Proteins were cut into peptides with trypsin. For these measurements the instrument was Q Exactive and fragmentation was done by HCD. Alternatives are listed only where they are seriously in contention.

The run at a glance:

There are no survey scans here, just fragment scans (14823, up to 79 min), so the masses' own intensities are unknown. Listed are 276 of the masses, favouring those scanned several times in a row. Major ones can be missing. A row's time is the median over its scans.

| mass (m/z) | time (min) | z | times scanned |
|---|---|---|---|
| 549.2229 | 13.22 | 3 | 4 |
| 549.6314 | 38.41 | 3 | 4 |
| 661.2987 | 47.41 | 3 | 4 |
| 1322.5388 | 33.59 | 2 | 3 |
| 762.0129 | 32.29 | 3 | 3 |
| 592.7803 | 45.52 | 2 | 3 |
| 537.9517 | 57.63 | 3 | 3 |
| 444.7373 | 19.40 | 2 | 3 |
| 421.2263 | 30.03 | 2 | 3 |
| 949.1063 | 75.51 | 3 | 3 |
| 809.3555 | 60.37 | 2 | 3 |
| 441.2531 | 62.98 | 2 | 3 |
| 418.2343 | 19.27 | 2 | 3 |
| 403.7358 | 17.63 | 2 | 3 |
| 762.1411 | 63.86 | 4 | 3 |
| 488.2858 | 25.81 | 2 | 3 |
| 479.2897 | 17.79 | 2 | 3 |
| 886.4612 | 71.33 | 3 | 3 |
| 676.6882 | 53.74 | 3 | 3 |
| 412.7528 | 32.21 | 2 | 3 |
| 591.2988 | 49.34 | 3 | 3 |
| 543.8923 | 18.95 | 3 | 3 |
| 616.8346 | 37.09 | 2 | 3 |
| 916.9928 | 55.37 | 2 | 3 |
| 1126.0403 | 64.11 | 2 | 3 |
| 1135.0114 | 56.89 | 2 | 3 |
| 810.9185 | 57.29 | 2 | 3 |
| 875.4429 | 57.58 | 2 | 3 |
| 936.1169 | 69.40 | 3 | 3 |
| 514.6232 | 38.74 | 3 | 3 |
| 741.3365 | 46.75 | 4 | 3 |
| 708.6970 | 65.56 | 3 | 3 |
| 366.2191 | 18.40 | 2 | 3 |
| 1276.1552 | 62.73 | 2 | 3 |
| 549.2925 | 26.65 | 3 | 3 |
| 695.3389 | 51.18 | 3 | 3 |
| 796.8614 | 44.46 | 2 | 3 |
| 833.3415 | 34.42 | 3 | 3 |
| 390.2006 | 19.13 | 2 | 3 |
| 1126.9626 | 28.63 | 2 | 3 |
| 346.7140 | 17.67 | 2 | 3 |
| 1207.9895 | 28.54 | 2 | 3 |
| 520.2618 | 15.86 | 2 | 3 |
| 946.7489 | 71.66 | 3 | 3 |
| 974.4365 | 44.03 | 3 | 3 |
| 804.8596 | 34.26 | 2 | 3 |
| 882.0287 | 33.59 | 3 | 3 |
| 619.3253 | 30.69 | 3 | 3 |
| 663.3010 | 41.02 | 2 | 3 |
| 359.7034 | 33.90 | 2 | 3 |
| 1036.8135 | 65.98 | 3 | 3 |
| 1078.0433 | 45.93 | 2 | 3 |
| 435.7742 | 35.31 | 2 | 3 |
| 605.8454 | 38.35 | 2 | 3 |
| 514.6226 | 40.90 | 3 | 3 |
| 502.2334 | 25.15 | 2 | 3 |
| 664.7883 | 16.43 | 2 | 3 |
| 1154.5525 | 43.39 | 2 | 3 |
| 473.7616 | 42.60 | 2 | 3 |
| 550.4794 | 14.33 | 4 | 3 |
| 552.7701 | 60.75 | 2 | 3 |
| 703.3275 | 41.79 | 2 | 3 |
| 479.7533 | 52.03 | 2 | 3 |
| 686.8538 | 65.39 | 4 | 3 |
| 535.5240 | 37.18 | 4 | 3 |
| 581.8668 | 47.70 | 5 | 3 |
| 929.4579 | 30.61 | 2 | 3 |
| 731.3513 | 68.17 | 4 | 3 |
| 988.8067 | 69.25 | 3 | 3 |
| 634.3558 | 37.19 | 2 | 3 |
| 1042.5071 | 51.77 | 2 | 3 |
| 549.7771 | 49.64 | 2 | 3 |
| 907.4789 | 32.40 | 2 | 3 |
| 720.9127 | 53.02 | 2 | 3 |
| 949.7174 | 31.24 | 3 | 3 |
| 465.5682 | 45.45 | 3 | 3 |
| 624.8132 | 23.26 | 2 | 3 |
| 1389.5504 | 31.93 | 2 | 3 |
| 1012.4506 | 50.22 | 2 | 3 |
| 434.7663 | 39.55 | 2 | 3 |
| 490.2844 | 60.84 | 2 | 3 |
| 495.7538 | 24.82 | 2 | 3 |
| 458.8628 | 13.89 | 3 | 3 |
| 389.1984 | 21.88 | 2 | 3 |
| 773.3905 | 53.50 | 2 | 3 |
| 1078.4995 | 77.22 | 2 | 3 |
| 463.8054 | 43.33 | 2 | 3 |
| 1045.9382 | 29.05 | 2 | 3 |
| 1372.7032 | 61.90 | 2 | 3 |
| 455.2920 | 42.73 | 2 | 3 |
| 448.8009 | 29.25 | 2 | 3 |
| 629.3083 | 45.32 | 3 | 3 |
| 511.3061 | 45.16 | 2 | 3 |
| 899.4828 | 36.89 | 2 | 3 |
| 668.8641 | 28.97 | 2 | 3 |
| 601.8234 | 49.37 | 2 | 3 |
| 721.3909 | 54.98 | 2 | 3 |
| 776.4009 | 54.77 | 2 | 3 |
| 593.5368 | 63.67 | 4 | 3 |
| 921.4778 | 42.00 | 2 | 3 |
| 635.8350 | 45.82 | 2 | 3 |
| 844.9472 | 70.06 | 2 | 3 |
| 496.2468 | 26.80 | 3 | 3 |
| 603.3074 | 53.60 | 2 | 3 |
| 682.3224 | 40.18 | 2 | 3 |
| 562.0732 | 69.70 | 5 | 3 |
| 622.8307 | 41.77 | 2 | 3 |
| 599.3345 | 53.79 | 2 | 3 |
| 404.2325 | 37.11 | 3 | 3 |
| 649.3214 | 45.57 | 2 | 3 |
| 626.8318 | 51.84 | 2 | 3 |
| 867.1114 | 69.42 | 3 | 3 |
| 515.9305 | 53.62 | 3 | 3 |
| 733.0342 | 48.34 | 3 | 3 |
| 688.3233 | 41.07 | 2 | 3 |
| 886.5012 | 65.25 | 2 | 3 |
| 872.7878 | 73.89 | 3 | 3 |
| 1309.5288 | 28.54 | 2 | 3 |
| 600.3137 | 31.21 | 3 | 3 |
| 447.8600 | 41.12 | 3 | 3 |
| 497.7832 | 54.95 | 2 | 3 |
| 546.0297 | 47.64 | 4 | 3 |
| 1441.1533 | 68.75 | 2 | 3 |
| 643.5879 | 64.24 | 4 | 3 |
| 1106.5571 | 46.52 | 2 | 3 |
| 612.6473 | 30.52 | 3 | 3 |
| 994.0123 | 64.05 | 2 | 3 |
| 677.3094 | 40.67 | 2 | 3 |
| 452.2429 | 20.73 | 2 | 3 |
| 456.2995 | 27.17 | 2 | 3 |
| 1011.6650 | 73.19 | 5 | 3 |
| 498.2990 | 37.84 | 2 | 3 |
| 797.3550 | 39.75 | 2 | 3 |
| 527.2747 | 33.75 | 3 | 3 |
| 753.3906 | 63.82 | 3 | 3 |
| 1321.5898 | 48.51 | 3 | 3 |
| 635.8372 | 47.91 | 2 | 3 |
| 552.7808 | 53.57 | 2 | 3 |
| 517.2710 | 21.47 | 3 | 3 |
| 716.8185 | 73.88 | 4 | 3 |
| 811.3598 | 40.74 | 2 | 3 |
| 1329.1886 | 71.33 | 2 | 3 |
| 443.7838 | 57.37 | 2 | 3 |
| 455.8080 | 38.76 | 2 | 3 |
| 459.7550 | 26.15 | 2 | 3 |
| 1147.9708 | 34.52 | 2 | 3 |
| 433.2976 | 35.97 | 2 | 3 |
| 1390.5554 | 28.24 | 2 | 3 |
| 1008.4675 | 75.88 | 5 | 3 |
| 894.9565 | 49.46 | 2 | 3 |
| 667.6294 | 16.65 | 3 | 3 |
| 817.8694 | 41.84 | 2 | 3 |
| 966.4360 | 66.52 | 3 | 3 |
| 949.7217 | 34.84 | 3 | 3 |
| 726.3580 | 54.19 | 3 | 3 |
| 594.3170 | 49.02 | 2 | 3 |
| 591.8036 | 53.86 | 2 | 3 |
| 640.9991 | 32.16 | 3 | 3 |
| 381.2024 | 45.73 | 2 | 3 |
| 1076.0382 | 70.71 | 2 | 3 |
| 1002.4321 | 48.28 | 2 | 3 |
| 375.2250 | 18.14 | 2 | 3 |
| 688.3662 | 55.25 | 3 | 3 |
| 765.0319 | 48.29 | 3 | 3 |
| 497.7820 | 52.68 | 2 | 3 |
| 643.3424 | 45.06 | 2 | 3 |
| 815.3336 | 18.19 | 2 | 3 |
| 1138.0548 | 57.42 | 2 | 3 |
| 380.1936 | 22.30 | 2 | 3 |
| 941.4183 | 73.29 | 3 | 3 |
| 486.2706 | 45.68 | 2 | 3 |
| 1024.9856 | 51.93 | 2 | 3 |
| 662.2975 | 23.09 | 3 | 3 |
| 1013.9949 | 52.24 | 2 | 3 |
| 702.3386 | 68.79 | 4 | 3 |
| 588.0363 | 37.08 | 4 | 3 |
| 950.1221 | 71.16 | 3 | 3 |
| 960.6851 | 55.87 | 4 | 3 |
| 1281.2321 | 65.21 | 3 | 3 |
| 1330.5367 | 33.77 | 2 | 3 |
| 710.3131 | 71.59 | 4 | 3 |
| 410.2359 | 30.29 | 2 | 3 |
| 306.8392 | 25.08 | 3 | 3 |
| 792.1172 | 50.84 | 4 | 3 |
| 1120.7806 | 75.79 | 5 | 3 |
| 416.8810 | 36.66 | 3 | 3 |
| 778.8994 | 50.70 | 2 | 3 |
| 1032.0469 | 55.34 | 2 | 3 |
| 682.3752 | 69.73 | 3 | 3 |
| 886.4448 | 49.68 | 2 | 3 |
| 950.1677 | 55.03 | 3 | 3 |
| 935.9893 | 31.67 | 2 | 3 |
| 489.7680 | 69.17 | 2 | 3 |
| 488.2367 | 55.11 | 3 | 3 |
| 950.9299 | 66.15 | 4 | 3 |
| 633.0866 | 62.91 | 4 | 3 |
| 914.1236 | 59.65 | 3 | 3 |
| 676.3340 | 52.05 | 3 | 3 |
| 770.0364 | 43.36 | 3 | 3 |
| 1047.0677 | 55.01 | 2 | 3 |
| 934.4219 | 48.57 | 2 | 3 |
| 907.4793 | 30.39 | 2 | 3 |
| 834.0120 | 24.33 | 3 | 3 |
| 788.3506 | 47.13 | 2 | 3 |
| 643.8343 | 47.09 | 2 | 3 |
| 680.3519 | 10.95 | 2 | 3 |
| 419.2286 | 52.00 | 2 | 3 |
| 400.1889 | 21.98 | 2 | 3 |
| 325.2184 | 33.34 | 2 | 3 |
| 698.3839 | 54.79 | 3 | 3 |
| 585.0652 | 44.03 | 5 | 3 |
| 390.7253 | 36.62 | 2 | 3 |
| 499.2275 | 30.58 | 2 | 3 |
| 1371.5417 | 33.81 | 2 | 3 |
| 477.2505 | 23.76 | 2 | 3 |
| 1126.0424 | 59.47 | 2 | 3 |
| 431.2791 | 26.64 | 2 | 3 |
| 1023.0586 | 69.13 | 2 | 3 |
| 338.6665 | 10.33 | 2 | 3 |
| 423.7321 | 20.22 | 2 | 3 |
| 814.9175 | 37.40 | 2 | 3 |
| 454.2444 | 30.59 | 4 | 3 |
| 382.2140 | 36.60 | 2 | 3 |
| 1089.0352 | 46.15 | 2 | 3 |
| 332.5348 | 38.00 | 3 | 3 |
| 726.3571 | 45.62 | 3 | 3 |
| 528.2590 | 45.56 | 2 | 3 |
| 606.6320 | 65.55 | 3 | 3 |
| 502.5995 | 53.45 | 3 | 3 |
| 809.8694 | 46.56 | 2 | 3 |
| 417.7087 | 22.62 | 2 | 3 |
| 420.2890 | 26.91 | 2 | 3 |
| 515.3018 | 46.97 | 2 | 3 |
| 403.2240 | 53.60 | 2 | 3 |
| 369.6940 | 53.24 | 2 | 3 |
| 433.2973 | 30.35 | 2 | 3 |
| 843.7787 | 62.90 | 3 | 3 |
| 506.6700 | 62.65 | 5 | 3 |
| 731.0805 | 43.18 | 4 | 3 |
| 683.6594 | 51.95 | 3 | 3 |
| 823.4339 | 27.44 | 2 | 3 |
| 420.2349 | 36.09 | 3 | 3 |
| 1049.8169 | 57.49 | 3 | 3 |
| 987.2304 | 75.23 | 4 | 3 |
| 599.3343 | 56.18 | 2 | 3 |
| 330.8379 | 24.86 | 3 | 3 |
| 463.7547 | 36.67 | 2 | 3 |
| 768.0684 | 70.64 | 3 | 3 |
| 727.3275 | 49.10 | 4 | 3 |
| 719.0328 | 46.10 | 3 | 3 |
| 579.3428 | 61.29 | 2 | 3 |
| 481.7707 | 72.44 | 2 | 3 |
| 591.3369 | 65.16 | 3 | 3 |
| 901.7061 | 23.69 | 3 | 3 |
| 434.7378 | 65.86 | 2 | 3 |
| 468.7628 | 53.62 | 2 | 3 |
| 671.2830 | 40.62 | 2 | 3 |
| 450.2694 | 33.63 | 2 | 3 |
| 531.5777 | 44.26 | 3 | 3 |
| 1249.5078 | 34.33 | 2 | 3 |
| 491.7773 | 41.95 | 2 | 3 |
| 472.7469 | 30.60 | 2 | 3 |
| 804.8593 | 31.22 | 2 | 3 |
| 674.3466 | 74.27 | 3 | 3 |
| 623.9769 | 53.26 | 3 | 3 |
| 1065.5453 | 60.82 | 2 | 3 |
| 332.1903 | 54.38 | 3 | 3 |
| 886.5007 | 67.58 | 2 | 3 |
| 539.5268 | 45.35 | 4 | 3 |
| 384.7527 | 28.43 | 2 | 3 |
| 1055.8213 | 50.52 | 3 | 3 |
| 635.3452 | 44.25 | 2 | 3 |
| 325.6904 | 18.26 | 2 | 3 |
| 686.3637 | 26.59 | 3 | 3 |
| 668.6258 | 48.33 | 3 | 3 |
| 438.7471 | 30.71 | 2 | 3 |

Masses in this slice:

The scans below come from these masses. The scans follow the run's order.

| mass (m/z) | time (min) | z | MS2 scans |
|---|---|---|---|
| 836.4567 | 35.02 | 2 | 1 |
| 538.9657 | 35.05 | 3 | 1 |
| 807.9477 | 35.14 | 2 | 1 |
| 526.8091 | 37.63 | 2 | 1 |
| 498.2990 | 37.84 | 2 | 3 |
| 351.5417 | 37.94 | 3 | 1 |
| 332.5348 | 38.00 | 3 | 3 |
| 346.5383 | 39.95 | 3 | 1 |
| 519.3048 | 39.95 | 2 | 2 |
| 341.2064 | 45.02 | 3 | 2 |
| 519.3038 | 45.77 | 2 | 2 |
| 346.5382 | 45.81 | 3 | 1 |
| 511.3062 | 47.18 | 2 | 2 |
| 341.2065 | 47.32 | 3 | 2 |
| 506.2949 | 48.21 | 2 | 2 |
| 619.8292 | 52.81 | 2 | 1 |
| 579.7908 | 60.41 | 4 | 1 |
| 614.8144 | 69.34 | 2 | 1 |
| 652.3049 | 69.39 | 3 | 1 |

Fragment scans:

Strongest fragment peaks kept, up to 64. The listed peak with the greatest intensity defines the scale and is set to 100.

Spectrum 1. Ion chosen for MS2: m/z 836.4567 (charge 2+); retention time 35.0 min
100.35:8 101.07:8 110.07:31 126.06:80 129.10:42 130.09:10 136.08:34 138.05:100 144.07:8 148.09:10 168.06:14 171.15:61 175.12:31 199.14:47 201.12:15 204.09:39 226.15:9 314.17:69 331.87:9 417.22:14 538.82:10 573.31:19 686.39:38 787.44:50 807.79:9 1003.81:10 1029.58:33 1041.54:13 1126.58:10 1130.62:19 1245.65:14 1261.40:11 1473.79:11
Peak labels:
- 175.12: y_1 +R
- 417.22: y_3 +NQ
- 573.31: y_5 +GV
- 686.39: y_6 +L
- 787.44: y_7 +T
- 1029.58: y_9 +GK[Carbamidomethyl]
- 1130.62: y_10 +T
- 1245.65: y_11 +D
- 199.14: b_2 +VV
- 314.17: b_3 +D
- 171.15: a_2
- 101.07: imm(Q)
Candidates, best first:
#1 VVDLDTGK[Carbamidomethyl]TLGVNQR, probability 75%
#2 other, probability 25%

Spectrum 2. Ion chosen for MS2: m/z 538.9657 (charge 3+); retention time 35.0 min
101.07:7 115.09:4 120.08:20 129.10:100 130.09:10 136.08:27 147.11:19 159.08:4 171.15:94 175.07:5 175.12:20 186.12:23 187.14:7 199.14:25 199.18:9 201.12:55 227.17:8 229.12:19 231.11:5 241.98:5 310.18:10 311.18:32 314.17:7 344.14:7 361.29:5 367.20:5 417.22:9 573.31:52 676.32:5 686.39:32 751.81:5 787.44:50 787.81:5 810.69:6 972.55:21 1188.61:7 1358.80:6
Peak labels:
- 175.12: y_1 +R
- 417.22: y_3 +NQ
- 573.31: y_5 +GV
- 686.39: y_6 +L
- 787.44: y_7 +T
- 972.55: y_9 +GK
- 199.14: b_2 +VV
- 314.17: b_3 +D
- 171.15: a_2
- 159.08: int. TG
- 186.12: int. GK
- 201.12: int. DL-CO
- 229.12: int. DL
- 344.14: int. DLD
- 101.07: imm(Q)
Candidates, best first:
#1 VVDLDTGKTLGVNQR, probability 99%

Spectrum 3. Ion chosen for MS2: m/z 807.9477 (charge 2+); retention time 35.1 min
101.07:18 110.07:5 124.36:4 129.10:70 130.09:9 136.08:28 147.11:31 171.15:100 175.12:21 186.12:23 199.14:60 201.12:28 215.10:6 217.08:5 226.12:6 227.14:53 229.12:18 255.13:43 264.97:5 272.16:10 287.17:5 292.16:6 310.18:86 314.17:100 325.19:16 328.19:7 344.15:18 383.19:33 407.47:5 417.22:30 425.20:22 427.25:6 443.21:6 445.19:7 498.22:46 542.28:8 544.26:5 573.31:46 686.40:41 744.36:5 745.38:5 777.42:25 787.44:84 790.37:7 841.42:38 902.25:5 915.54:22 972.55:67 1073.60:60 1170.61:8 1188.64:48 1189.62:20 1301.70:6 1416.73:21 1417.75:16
The same neutral mass as scan 2, at another charge and at about the same time. Recurring here: scan 2's b_2, b_3, y_1, y_3, y_5, y_6, y_7 and y_9.
Peak labels:
- 175.12: y_1 +R
- 417.22: y_3 +NQ
- 573.31: y_5 +GV
- 686.40: y_6 +L
- 787.44: y_7 +T
- 915.54: y_8 +K
- 972.55: y_9 +G
- 1073.60: y_10 +T
- 1188.64: y_11 +D
- 1301.70: y_12 +L
- 1416.73: y_13 +D
- 199.14: b_2 +VV
- 314.17: b_3 +D
- 427.25: b_4 +L
- 542.28: b_5 +D
- 1170.61: y_11-H2O
- 171.15: a_2
- 186.12: int. GK
- 201.12: int. DL-CO
- 215.10: int. VD
- 217.08: int. DT
- 229.12: int. DL
- 272.16: int. TLG
- 287.17: int. TGK
- 328.19: int. VDL
- 344.15: int. DLD
- 443.21: int. VDLD
- 445.19: int. DLDT
- 101.07: imm(Q)
Candidates, best first:
#1 VVDLDTGKTLGVNQR, probability 99%

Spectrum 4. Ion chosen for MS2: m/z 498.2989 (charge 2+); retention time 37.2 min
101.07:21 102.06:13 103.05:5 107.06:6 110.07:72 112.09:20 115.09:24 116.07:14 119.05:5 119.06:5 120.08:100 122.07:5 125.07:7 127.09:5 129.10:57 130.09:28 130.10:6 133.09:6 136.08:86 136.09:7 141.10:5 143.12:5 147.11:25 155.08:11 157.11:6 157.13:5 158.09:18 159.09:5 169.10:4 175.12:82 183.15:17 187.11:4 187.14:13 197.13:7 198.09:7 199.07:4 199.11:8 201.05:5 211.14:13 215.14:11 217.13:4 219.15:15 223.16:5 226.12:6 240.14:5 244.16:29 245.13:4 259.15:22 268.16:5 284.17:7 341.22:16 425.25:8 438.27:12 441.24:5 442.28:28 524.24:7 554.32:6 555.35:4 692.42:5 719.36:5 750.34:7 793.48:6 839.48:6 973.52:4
Peak labels:
- 175.12: y_1 +R
- 442.28: y_4 +PGI
- 555.35: y_5 +L
- 692.42: y_6 +H
- 839.48: y_7 +F
- 441.24: b_3 +RFH
- 554.32: b_4 +L
- 157.11: y_1-H2O
- 158.09: y_1-NH3
- 425.25: y_4-NH3
- 268.16: int. LPG
- 110.07: imm(H)
- 112.09: imm(R-NH3)
- 120.08: imm(F)
Candidates, best first:
#1 RFHLPGIR, probability 99%

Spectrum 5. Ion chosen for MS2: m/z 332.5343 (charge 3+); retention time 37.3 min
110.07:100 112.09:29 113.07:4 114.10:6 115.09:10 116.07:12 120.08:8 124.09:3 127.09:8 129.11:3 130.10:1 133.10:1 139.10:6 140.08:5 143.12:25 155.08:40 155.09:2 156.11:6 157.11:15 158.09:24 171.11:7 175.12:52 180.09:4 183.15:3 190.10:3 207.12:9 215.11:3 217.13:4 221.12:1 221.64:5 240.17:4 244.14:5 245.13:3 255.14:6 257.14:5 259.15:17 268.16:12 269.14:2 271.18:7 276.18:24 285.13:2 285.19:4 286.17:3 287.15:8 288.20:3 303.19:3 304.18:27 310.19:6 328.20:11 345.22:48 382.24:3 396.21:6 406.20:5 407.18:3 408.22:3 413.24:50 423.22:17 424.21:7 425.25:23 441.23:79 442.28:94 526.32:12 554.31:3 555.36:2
Same neutral mass as scan 4, at another charge and at about the same time. Recurring here: that scan's b_3, b_4, y_1, y_4 and y_5.
Peak labels:
- 175.12: y_1 +R
- 288.20: y_2 +I
- 345.22: y_3 +G
- 442.28: y_4 +P
- 221.64: y_4 2+
- 555.36: y_5 +L
- 304.18: b_2 +RF
- 441.23: b_3 +H
- 221.12: b_3 2+
- 554.31: b_4 +L
- 157.11: y_1-H2O
- 158.09: y_1-NH3
- 271.18: y_2-NH3
- 328.20: y_3-NH3
- 425.25: y_4-NH3
- 286.17: b_2-H2O
- 287.15: b_2-NH3
- 423.22: b_3-H2O
- 129.11: a_1
- 276.18: a_2
- 413.24: a_3
- 526.32: a_4
- 127.09: int. PG-CO
- 143.12: int. GI-CO
- 155.08: int. PG
- 171.11: int. GI
- 257.14: int. FH-CO
- 268.16: int. LPG
- 285.13: int. FH
- 110.07: imm(H)
- 112.09: imm(R-NH3)
- 120.08: imm(F)
Candidates, best first:
#1 RFHLPGIR, probability 99%

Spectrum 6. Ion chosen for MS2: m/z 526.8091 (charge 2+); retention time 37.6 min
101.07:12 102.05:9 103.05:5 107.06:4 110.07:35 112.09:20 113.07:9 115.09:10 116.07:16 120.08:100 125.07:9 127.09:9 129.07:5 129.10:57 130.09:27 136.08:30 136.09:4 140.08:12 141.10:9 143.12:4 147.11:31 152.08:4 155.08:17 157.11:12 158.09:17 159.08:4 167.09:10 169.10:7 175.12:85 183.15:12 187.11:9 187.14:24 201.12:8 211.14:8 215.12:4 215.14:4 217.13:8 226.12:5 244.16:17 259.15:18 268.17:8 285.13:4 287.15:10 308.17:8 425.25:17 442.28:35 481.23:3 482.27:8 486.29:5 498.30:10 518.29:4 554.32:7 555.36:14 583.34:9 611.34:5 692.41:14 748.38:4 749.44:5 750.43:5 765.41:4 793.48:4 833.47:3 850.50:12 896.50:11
Compared with scan 4, the neutral mass is about 57.02 Da heavier. Recurring here: scan 4's y_1, y_4 and y_5. Moved by the same mass: scan 4's b_4 to 611.34, y_6 to 749.44, y_7 to 896.50.
Peak labels:
- 175.12: y_1 +R
- 442.28: y_4 +PGI
- 555.36: y_5 +L
- 749.44: y_6 +H[Carbamidomethyl]
- 896.50: y_7 +F
- 611.34: b_4
- 765.41: b_6 +PG
- 157.11: y_1-H2O
- 158.09: y_1-NH3
- 425.25: y_4-NH3
- 287.15: b_2-NH3
- 481.23: b_3-NH3
- 748.38: b_6-NH3
- 583.34: a_4
- 518.29: p-NH3 2+
- 268.17: int. LPG
- 110.07: imm(H)
- 112.09: imm(R-NH3)
- 120.08: imm(F)
Candidates, best first:
#1 RFH[Carbamidomethyl]LPGIR, probability 75%
#2 other, probability 25%

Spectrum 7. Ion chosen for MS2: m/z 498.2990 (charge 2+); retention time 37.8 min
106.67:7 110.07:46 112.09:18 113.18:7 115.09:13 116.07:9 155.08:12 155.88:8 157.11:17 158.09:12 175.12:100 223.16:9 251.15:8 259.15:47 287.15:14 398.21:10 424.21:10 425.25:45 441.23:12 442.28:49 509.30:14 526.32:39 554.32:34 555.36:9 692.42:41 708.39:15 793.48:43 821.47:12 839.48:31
The same precursor as scan 4. The peaks in common include that scan's b_3, b_4, y_1, y_4, y_5, y_6 and y_7.
Peak labels:
- 175.12: y_1 +R
- 442.28: y_4 +PGI
- 555.36: y_5 +L
- 692.42: y_6 +H
- 839.48: y_7 +F
- 441.23: b_3 +RFH
- 554.32: b_4 +L
- 708.39: b_6 +PG
- 821.47: b_7 +I
- 157.11: y_1-H2O
- 158.09: y_1-NH3
- 425.25: y_4-NH3
- 287.15: b_2-NH3
- 424.21: b_3-NH3
- 526.32: a_4
- 793.48: a_7
- 155.08: int. PG
- 110.07: imm(H)
- 112.09: imm(R-NH3)
Candidates, best first:
#1 RFHLPGIR, probability 99%

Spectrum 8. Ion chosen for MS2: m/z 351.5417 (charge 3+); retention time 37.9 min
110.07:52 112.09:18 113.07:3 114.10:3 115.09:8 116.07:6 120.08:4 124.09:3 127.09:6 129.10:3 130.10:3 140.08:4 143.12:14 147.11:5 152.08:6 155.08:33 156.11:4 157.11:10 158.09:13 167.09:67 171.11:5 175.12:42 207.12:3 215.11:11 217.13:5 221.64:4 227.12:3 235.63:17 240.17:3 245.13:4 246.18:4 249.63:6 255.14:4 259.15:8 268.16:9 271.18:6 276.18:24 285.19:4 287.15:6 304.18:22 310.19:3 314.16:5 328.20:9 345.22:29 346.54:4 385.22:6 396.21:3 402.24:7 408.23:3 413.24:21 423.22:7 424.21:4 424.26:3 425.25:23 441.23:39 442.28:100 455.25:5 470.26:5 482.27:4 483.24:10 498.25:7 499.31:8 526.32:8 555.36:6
Compared with scan 7, the neutral mass is about 57.02 Da heavier. The peaks in common include scan 7's y_1, y_4 and y_5. Shifted by that mass: that scan's b_3 to 498.25.
Peak labels:
- 175.12: y_1 +R
- 345.22: y_3 +GI
- 442.28: y_4 +P
- 221.64: y_4 2+
- 555.36: y_5 +L
- 304.18: b_2 +RF
- 498.25: b_3 +H[Carbamidomethyl]
- 249.63: b_3 2+
- 157.11: y_1-H2O
- 158.09: y_1-NH3
- 271.18: y_2-NH3
- 328.20: y_3-NH3
- 424.26: y_4-H2O
- 425.25: y_4-NH3
- 287.15: b_2-NH3
- 276.18: a_2
- 470.26: a_3
- 127.09: int. PG-CO
- 143.12: int. GI-CO
- 155.08: int. PG
- 171.11: int. GI
- 268.16: int. LPG
- 110.07: imm(H)
- 112.09: imm(R-NH3)
- 120.08: imm(F)
Candidates, best first:
#1 RFH[Carbamidomethyl]LPGIR, probability 60%
#2 other, probability 40%

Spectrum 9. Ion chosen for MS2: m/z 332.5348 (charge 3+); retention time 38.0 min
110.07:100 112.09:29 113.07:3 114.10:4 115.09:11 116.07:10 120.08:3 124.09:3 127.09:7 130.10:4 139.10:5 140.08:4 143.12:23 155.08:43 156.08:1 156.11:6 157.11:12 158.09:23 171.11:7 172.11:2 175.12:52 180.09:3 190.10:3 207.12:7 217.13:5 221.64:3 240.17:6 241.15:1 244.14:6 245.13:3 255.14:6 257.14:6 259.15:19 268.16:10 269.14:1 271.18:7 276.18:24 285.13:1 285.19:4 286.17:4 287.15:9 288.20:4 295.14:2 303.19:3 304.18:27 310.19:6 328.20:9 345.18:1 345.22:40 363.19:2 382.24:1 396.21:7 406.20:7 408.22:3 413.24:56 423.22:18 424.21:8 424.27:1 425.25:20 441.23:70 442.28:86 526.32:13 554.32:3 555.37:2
The same neutral mass as scan 4, in a different charge state. Shared peaks include scan 4's b_3, b_4, y_1 and y_4.
Peak labels:
- 175.12: y_1 +R
- 288.20: y_2 +I
- 345.22: y_3 +G
- 442.28: y_4 +P
- 221.64: y_4 2+
- 304.18: b_2 +RF
- 441.23: b_3 +H
- 554.32: b_4 +L
- 157.11: y_1-H2O
- 158.09: y_1-NH3
- 271.18: y_2-NH3
- 328.20: y_3-NH3
- 425.25: y_4-NH3
- 286.17: b_2-H2O
- 287.15: b_2-NH3
- 423.22: b_3-H2O
- 424.21: b_3-NH3
- 276.18: a_2
- 413.24: a_3
- 526.32: a_4
- 127.09: int. PG-CO
- 143.12: int. GI-CO
- 155.08: int. PG
- 171.11: int. GI
- 257.14: int. FH-CO
- 268.16: int. LPG
- 285.13: int. FH
- 110.07: imm(H)
- 112.09: imm(R-NH3)
- 120.08: imm(F)
Candidates, best first:
#1 RFHLPGIR, probability 99%

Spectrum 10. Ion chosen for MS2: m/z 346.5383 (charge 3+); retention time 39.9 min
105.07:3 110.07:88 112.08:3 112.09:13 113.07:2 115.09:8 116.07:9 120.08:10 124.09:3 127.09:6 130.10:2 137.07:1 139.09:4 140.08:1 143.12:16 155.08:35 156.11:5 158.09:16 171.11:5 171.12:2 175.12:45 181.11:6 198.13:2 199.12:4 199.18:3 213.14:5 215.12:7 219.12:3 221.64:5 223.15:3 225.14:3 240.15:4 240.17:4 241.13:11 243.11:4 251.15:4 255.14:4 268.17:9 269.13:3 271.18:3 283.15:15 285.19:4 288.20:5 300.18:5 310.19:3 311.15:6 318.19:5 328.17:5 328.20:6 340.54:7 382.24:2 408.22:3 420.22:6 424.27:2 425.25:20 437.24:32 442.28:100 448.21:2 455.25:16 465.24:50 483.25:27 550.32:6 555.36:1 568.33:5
Relative to scan 7, this peptide measures about 42.01 Da heavier. Recurring here: that scan's y_1, y_4 and y_5. Moved by the same mass: that scan's b_3 to 483.25.
Peak labels:
- 175.12: y_1 +R
- 288.20: y_2 +I
- 442.28: y_4 +PG
- 221.64: y_4 2+
- 555.36: y_5 +L
- 199.12: b_1 +[Acetyl]-R
- 483.25: b_3 +FH
- 158.09: y_1-NH3
- 271.18: y_2-NH3
- 328.20: y_3-NH3
- 424.27: y_4-H2O
- 425.25: y_4-NH3
- 328.17: b_2-H2O
- 465.24: b_3-H2O
- 171.12: a_1
- 318.19: a_2
- 455.25: a_3
- 340.54: p-H2O 3+
- 127.09: int. PG-CO
- 143.12: int. GI-CO
- 155.08: int. PG
- 171.11: int. GI
- 223.15: int. HL-CO
- 251.15: int. HL
- 268.17: int. LPG
- 110.07: imm(H)
- 112.09: imm(R-NH3)
- 120.08: imm(F)
Candidates, best first:
#1 [Acetyl]-RFHLPGIR, probability 85%
#2 other, probability 15%

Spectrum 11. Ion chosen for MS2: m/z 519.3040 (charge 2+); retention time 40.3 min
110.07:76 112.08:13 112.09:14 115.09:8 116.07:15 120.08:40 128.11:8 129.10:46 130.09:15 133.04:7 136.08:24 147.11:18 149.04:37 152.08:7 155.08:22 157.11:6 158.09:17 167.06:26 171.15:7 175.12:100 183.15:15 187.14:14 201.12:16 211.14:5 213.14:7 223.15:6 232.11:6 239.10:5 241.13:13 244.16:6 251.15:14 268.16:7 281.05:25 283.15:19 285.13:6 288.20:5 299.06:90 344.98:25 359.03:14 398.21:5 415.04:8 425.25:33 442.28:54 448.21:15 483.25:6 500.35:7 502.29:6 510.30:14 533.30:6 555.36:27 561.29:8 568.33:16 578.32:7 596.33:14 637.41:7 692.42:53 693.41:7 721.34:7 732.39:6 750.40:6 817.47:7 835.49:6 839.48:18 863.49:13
Same neutral mass as scan 10, at another charge and at about the same time. Recurring here: that scan's b_3, y_1, y_2, y_4 and y_5.
Peak labels:
- 175.12: y_1 +R
- 288.20: y_2 +I
- 442.28: y_4 +PG
- 555.36: y_5 +L
- 692.42: y_6 +H
- 839.48: y_7 +F
- 483.25: b_3 +[Acetyl]-RFH
- 596.33: b_4 +L
- 750.40: b_6 +PG
- 863.49: b_7 +I
- 157.11: y_1-H2O
- 158.09: y_1-NH3
- 425.25: y_4-NH3
- 578.32: b_4-H2O
- 732.39: b_6-H2O
- 568.33: a_4
- 835.49: a_7
- 510.30: p-H2O 2+
- 155.08: int. PG
- 183.15: int. LP-CO
- 211.14: int. LP
- 223.15: int. HL-CO
- 251.15: int. HL
- 268.16: int. LPG
- 285.13: int. FH
- 398.21: int. FHL
- 110.07: imm(H)
- 112.09: imm(R-NH3)
- 120.08: imm(F)
Candidates, best first:
#1 [Acetyl]-RFHLPGIR, probability 85%
#2 other, probability 15%

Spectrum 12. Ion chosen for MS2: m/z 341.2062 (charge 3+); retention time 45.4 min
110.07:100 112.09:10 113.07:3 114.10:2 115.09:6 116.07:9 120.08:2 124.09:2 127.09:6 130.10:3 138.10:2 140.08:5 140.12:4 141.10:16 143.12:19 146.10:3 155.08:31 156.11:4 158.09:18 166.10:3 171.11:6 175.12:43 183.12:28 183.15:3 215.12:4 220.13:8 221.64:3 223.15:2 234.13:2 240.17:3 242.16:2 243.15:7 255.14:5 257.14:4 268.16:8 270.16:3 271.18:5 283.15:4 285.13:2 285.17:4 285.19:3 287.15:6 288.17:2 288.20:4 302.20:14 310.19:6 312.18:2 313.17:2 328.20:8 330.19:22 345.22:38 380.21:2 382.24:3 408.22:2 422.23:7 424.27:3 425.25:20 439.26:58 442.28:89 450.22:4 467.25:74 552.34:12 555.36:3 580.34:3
Relative to scan 7, the neutral mass is about 26.01 Da heavier. Recurring here: that scan's y_1, y_4 and y_5. Shifted by that mass: scan 7's b_3 to 467.25, b_4 to 580.34.
Peak labels:
- 175.12: y_1 +R
- 288.20: y_2 +I
- 345.22: y_3 +G
- 442.28: y_4 +P
- 221.64: y_4 2+
- 555.36: y_5 +L
- 183.12: b_1 +[Delta:H(2)C(2)]-R
- 330.19: b_2 +F
- 467.25: b_3 +H
- 234.13: b_3 2+
- 580.34: b_4 +L
- 158.09: y_1-NH3
- 271.18: y_2-NH3
- 328.20: y_3-NH3
- 424.27: y_4-H2O
- 425.25: y_4-NH3
- 312.18: b_2-H2O
- 313.17: b_2-NH3
- 450.22: b_3-NH3
- 302.20: a_2
- 439.26: a_3
- 552.34: a_4
- 127.09: int. PG-CO
- 143.12: int. GI-CO
- 155.08: int. PG
- 171.11: int. GI
- 257.14: int. FH-CO
- 268.16: int. LPG
- 285.13: int. FH
- 110.07: imm(H)
- 112.09: imm(R-NH3)
- 120.08: imm(F)
Candidates, best first:
#1 [Delta:H(2)C(2)]-RFHLPGIR, probability 90%

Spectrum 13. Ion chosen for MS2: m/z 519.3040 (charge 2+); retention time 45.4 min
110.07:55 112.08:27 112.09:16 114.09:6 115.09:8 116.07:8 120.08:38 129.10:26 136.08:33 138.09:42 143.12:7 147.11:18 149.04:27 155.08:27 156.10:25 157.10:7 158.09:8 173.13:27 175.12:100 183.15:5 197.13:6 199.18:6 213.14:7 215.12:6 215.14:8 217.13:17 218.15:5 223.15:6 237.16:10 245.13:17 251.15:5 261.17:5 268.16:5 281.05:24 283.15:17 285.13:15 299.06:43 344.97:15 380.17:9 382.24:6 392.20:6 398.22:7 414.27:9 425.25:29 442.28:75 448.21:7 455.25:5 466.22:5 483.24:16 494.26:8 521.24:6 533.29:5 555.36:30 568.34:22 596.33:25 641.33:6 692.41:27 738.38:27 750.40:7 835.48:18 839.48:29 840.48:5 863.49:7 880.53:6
Same precursor as scan 11, but 5 min later. Recurring here: scan 11's b_4, b_6, b_7, y_1, y_4, y_5, y_6 and y_7.
Peak labels:
- 175.12: y_1 +R
- 442.28: y_4 +PGI
- 555.36: y_5 +L
- 692.41: y_6 +H
- 839.48: y_7 +F
- 483.24: b_3 +[Acetyl]-RFH
- 596.33: b_4 +L
- 750.40: b_6 +PG
- 863.49: b_7 +I
- 158.09: y_1-NH3
- 425.25: y_4-NH3
- 466.22: b_3-NH3
- 455.25: a_3
- 568.34: a_4
- 155.08: int. PG
- 223.15: int. HL-CO
- 251.15: int. HL
- 268.16: int. LPG
- 285.13: int. FH
- 398.22: int. FHL
- 110.07: imm(H)
- 112.09: imm(R-NH3)
- 120.08: imm(F)
Candidates, best first:
#1 [Acetyl]-RFHLPGIR, probability 85%
#2 other, probability 15%

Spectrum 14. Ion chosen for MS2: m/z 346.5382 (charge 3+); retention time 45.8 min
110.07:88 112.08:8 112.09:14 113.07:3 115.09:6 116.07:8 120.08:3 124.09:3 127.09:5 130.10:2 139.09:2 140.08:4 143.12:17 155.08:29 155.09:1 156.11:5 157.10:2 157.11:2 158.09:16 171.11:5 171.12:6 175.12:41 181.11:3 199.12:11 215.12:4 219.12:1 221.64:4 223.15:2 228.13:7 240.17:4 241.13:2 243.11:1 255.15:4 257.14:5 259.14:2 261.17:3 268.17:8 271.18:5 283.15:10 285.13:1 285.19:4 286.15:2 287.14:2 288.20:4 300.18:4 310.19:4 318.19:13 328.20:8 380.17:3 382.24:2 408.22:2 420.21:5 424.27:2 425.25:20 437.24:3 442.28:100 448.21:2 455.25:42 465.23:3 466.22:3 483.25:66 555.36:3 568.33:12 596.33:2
The same precursor as scan 10, but 6 min later. The peaks in common include scan 10's b_1, b_3, y_1, y_2, y_4, y_4 2+ and y_5.
Peak labels:
- 175.12: y_1 +R
- 288.20: y_2 +I
- 442.28: y_4 +PG
- 221.64: y_4 2+
- 555.36: y_5 +L
- 199.12: b_1 +[Acetyl]-R
- 483.25: b_3 +FH
- 596.33: b_4 +L
- 157.11: y_1-H2O
- 158.09: y_1-NH3
- 271.18: y_2-NH3
- 328.20: y_3-NH3
- 424.27: y_4-H2O
- 425.25: y_4-NH3
- 465.23: b_3-H2O
- 466.22: b_3-NH3
- 171.12: a_1
- 318.19: a_2
- 455.25: a_3
- 568.33: a_4
- 127.09: int. PG-CO
- 143.12: int. GI-CO
- 155.08: int. PG
- 171.11: int. GI
- 257.14: int. FH-CO
- 268.17: int. LPG
- 285.13: int. FH
- 110.07: imm(H)
- 112.09: imm(R-NH3)
- 120.08: imm(F)
Candidates, best first:
#1 [Acetyl]-RFHLPGIR, probability 85%
#2 other, probability 15%

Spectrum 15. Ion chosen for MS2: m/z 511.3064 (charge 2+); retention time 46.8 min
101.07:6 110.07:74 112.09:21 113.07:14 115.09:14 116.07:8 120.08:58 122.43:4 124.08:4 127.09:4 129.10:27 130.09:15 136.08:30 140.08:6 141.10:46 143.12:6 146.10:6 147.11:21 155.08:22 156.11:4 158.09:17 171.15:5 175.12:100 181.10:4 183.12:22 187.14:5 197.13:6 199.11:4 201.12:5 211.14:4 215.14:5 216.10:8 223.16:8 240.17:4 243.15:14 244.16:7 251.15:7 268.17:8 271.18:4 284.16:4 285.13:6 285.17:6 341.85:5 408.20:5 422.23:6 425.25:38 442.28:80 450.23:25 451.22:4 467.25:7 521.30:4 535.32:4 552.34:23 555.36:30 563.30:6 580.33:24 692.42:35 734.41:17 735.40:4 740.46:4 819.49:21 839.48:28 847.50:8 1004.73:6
The same neutral mass as scan 12, at another charge. The peaks in common include that scan's b_1, b_3, b_4, y_1, y_4 and y_5.
Peak labels:
- 175.12: y_1 +R
- 442.28: y_4 +PGI
- 555.36: y_5 +L
- 692.42: y_6 +H
- 839.48: y_7 +F
- 183.12: b_1 +[Delta:H(2)C(2)]-R
- 467.25: b_3 +FH
- 580.33: b_4 +L
- 734.41: b_6 +PG
- 847.50: b_7 +I
- 158.09: y_1-NH3
- 271.18: y_2-NH3
- 425.25: y_4-NH3
- 450.23: b_3-NH3
- 563.30: b_4-NH3
- 552.34: a_4
- 819.49: a_7
- 127.09: int. PG-CO
- 155.08: int. PG
- 211.14: int. LP
- 223.16: int. HL-CO
- 251.15: int. HL
- 268.17: int. LPG
- 285.13: int. FH
- 110.07: imm(H)
- 112.09: imm(R-NH3)
- 120.08: imm(F)
Candidates, best first:
#1 [Delta:H(2)C(2)]-RFHLPGIR, probability 85%
#2 other, probability 15%

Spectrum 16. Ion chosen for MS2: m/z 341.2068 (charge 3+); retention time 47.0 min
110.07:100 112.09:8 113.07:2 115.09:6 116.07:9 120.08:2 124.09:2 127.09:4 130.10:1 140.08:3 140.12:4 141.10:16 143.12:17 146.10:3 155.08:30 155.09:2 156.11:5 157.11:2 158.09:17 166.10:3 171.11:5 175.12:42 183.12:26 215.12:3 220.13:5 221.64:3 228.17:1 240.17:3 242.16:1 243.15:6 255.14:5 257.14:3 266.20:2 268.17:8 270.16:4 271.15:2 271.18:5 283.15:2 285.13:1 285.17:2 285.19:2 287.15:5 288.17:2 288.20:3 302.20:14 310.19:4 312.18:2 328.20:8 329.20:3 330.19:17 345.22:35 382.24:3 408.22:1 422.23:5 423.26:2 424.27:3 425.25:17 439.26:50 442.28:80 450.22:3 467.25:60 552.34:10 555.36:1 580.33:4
The same neutral mass as scan 15, in a different charge state and at about the same time. Shared peaks include that scan's b_1, b_3, b_4, y_1, y_4 and y_5.
Peak labels:
- 175.12: y_1 +R
- 288.20: y_2 +I
- 345.22: y_3 +G
- 442.28: y_4 +P
- 221.64: y_4 2+
- 555.36: y_5 +L
- 183.12: b_1 +[Delta:H(2)C(2)]-R
- 330.19: b_2 +F
- 467.25: b_3 +H
- 580.33: b_4 +L
- 157.11: y_1-H2O
- 158.09: y_1-NH3
- 271.18: y_2-NH3
- 328.20: y_3-NH3
- 424.27: y_4-H2O
- 425.25: y_4-NH3
- 312.18: b_2-H2O
- 450.22: b_3-NH3
- 302.20: a_2
- 439.26: a_3
- 552.34: a_4
- 127.09: int. PG-CO
- 143.12: int. GI-CO
- 155.08: int. PG
- 171.11: int. GI
- 257.14: int. FH-CO
- 268.17: int. LPG
- 285.13: int. FH
- 110.07: imm(H)
- 112.09: imm(R-NH3)
- 120.08: imm(F)
Candidates, best first:
#1 [Delta:H(2)C(2)]-RFHLPGIR, probability 90%

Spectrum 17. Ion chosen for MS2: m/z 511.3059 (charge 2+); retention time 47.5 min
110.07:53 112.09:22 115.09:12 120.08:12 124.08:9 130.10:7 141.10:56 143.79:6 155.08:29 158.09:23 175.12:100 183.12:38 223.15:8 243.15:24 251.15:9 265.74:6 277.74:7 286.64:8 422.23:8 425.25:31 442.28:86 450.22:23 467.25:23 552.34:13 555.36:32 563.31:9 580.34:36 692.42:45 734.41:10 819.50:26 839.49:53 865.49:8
The same neutral mass as scan 12, at another charge, but 2 min later. Shared peaks include scan 12's b_1, b_3, b_4, y_1, y_4 and y_5.
Peak labels:
- 175.12: y_1 +R
- 442.28: y_4 +PGI
- 555.36: y_5 +L
- 692.42: y_6 +H
- 839.49: y_7 +F
- 183.12: b_1 +[Delta:H(2)C(2)]-R
- 467.25: b_3 +FH
- 580.34: b_4 +L
- 734.41: b_6 +PG
- 158.09: y_1-NH3
- 425.25: y_4-NH3
- 450.22: b_3-NH3
- 563.31: b_4-NH3
- 552.34: a_4
- 155.08: int. PG
- 223.15: int. HL-CO
- 251.15: int. HL
- 110.07: imm(H)
- 112.09: imm(R-NH3)
- 120.08: imm(F)
Candidates, best first:
#1 [Delta:H(2)C(2)]-RFHLPGIR, probability 90%

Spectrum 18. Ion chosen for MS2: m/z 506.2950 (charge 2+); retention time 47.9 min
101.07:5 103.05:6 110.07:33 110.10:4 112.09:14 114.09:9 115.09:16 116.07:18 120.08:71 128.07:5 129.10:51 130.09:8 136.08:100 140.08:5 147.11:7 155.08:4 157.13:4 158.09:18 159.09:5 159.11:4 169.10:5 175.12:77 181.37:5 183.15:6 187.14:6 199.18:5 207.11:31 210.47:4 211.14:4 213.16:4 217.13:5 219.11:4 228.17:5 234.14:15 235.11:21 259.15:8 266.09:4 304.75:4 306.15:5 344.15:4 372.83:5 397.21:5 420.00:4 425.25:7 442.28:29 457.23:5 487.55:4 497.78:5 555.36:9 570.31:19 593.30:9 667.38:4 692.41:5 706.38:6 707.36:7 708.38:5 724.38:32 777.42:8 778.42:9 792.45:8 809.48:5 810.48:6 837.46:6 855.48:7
Relative to scan 7, the neutral mass is about 15.99 Da heavier. Shared peaks include scan 7's y_1, y_4 and y_5. Moved by the same mass: that scan's b_3 to 457.23, b_4 to 570.31, b_6 to 724.38, b_7 to 837.46, y_7 to 855.48.
Peak labels:
- 175.12: y_1 +R
- 442.28: y_4 +PGI
- 555.36: y_5 +L
- 855.48: y_7 +FH[Oxidation]
- 457.23: b_3 +RFH[Oxidation]
- 570.31: b_4 +L
- 724.38: b_6 +PG
- 837.46: b_7 +I
- 158.09: y_1-NH3
- 425.25: y_4-NH3
- 706.38: b_6-H2O
- 707.36: b_6-NH3
- 809.48: a_7
- 497.78: p-NH3 2+
- 183.15: int. LP-CO
- 211.14: int. LP
- 110.07: imm(H)
- 112.09: imm(R-NH3)
- 120.08: imm(F)
Candidates, best first:
#1 RFH[Oxidation]LPGIR, probability 65%
#2 other, probability 35%

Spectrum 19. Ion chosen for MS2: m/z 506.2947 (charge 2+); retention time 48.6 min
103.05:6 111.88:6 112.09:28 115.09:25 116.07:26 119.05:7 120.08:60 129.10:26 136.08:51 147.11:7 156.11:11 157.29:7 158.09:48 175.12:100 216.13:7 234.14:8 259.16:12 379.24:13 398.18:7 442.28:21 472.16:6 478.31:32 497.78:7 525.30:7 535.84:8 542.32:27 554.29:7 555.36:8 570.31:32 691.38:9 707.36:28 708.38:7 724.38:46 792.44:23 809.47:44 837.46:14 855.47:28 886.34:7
Compared with scan 7, the neutral mass is about 15.99 Da heavier. The peaks in common include scan 7's y_1, y_4 and y_5. Shifted by that mass: scan 7's b_4 to 570.31, b_6 to 724.38, b_7 to 837.46, y_7 to 855.47.
Peak labels:
- 175.12: y_1 +R
- 442.28: y_4 +PGI
- 555.36: y_5 +L
- 855.47: y_7 +FH[Oxidation]
- 570.31: b_4
- 724.38: b_6 +PG
- 837.46: b_7 +I
- 158.09: y_1-NH3
- 691.38: y_6-NH3
- 707.36: b_6-NH3
- 542.32: a_4
- 809.47: a_7
- 497.78: p-NH3 2+
- 112.09: imm(R-NH3)
- 120.08: imm(F)
Candidates, best first:
#1 RFH[Oxidation]LPGIR, probability 75%
#2 other, probability 25%

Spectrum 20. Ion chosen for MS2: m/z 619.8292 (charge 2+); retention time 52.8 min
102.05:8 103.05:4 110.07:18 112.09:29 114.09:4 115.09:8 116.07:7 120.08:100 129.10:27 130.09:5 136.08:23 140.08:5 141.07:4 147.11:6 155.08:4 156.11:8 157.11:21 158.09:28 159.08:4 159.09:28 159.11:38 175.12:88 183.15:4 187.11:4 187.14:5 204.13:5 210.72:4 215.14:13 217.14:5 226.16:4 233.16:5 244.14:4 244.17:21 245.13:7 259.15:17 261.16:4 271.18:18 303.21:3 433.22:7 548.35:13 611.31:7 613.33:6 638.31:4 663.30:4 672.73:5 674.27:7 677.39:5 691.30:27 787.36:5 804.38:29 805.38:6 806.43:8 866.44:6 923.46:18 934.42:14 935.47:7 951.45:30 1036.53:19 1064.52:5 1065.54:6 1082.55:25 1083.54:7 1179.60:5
Peak labels:
- 175.12: y_1 +R
- 548.35: y_4 +LFL
- 677.39: y_5 +E
- 806.43: y_6 +E
- 935.47: y_7 +E
- 1082.55: y_8 +F
- 433.22: b_3 +RFE
- 691.30: b_5 +EE
- 804.38: b_6 +L
- 951.45: b_7 +F
- 1064.52: b_8 +L
- 157.11: y_1-H2O
- 158.09: y_1-NH3
- 271.18: y_2-NH3
- 1065.54: y_8-NH3
- 674.27: b_5-NH3
- 787.36: b_6-NH3
- 934.42: b_7-NH3
- 663.30: a_5
- 923.46: a_7
- 611.31: p-NH3 2+
- 233.16: int. LF-CO
- 261.16: int. LF
- 102.05: imm(E)
- 112.09: imm(R-NH3)
- 120.08: imm(F)
Candidates, best first:
#1 RFEEELFLR, probability 99%

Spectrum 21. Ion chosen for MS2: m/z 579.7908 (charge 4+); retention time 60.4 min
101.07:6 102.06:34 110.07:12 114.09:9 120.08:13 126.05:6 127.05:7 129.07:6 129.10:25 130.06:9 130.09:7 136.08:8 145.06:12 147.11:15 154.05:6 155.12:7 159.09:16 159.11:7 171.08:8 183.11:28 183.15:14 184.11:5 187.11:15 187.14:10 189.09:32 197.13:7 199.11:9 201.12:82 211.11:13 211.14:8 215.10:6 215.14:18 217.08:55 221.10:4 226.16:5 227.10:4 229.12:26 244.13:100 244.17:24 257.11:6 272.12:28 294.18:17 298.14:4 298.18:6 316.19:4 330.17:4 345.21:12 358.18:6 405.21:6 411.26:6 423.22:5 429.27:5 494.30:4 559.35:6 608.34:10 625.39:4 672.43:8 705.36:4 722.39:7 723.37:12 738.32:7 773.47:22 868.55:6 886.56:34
Peak labels:
- 147.11: y_1 +K
- 294.18: y_2 +F
- 423.22: y_3 +E
- 608.34: y_5 +GK
- 722.39: y_6 +N
- 229.12: b_2 +[Acetyl]-SV
- 129.10: y_1-H2O
- 130.09: y_1-NH3
- 405.21: y_3-H2O
- 705.36: y_6-NH3
- 211.11: b_2-H2O
- 298.14: b_3-H2O
- 102.06: a_1
- 201.12: a_2
- 330.17: int. SEL
- 358.18: int. PIM[Oxidation]
- 738.32: int. PIM[Oxidation]HQD
- 101.07: imm(Q)
- 110.07: imm(H)
- 120.08: imm(F)
- 159.09: imm(W)
Candidates, best first:
#1 [Acetyl]-SVSELPIM[Oxidation]HQDWLNGKEFK, probability 20%
#2 [Acetyl]-SVSELPIMHQDW[Oxidation]LNGKEFK, probability 10%
#3 [Acetyl]-SVSELPIMH[Oxidation]QDWLNGKEFK, probability 5%
#4 other, probability 65%

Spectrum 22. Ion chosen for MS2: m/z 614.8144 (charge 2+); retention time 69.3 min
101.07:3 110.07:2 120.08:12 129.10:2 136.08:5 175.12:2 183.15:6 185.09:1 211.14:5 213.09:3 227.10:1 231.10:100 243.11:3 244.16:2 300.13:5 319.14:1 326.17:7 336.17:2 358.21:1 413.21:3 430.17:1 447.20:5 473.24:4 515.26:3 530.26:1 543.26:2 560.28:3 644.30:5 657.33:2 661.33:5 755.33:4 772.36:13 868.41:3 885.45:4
Peak labels:
- 231.10: y_2 +PD
- 213.09: b_2 +DP
- 326.17: b_3 +I
- 473.24: b_4 +F
- 530.26: b_5 +G
- 644.30: b_6 +N
- 772.36: b_7 +Q
- 885.45: b_8 +I
- 755.33: b_7-NH3
- 868.41: b_8-NH3
- 185.09: a_2
- 183.15: int. PI-CO
- 211.14: int. PI
- 243.11: int. NQ
- 300.13: int. GNQ
- 319.14: int. FGN
- 358.21: int. PIF
- 413.21: int. GNQI
- 447.20: int. FGNQ
- 657.33: int. PIFGNQ
- 101.07: imm(Q)
- 120.08: imm(F)
Candidates, best first:
#1 DPIFGNQIIPD, probability 99%

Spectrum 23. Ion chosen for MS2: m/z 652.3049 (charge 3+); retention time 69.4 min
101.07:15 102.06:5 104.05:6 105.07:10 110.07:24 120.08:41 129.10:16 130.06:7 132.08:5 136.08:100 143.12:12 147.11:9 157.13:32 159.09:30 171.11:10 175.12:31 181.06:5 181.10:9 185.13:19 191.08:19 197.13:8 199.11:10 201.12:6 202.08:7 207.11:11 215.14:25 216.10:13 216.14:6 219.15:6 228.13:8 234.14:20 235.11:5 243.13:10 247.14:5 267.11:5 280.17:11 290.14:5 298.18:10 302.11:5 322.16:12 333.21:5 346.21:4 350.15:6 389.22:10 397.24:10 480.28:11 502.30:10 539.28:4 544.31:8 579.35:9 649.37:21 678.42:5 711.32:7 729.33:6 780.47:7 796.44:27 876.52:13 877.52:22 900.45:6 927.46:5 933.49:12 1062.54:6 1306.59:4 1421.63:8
Peak labels:
- 175.12: y_1 +R
- 290.14: y_2 +D
- 389.22: y_3 +V
- 502.30: y_4 +I
- 649.37: y_5 +F
- 796.44: y_6 +F
- 933.49: y_7 +H
- 1062.54: y_8 +E
- 1421.63: y_11 +DED
- 711.32: y_11 2+
- 185.13: b_2 +IA
- 157.13: a_2
- 207.11: int. AY-CO
- 235.11: int. AY
- 267.11: int. EH
- 302.11: int. WD
- 322.16: int. YW-CO
- 350.15: int. YW
- 102.06: imm(E)
- 110.07: imm(H)
- 120.08: imm(F)
- 136.08: imm(Y)
- 159.09: imm(W)
Candidates, best first:
#1 IAYWDEDEHFFIVDR, probability 50%
#2 LAYWDEDEHFFIVDR, probability 50%

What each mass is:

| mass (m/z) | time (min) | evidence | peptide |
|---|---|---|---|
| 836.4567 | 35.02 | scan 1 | VVDLDTGK[Carbamidomethyl]TLGVNQR (uncertain) |
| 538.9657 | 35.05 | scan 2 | VVDLDTGKTLGVNQR |
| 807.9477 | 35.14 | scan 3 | VVDLDTGKTLGVNQR |
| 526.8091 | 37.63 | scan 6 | RFH[Carbamidomethyl]LPGIR (uncertain) |
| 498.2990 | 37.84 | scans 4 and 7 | RFHLPGIR |
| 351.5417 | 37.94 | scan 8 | RFH[Carbamidomethyl]LPGIR (uncertain) |
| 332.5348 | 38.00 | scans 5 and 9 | RFHLPGIR |
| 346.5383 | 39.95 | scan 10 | [Acetyl]-RFHLPGIR |
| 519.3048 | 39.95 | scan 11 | [Acetyl]-RFHLPGIR |
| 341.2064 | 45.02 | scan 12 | [Delta:H(2)C(2)]-RFHLPGIR |
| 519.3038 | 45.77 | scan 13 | [Acetyl]-RFHLPGIR |
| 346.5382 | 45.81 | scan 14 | [Acetyl]-RFHLPGIR |
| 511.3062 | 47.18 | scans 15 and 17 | [Delta:H(2)C(2)]-RFHLPGIR |
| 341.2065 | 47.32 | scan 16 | [Delta:H(2)C(2)]-RFHLPGIR |
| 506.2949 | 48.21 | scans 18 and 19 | RFH[Oxidation]LPGIR (uncertain) |
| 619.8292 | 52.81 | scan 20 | RFEEELFLR |
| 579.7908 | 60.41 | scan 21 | [Acetyl]-SVSELPIM[Oxidation]HQDWLNGKEFK (only a guess) |
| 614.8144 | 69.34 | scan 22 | DPIFGNQIIPD |
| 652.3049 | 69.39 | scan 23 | IAYWDEDEHFFIVDR (I or L uncertain) |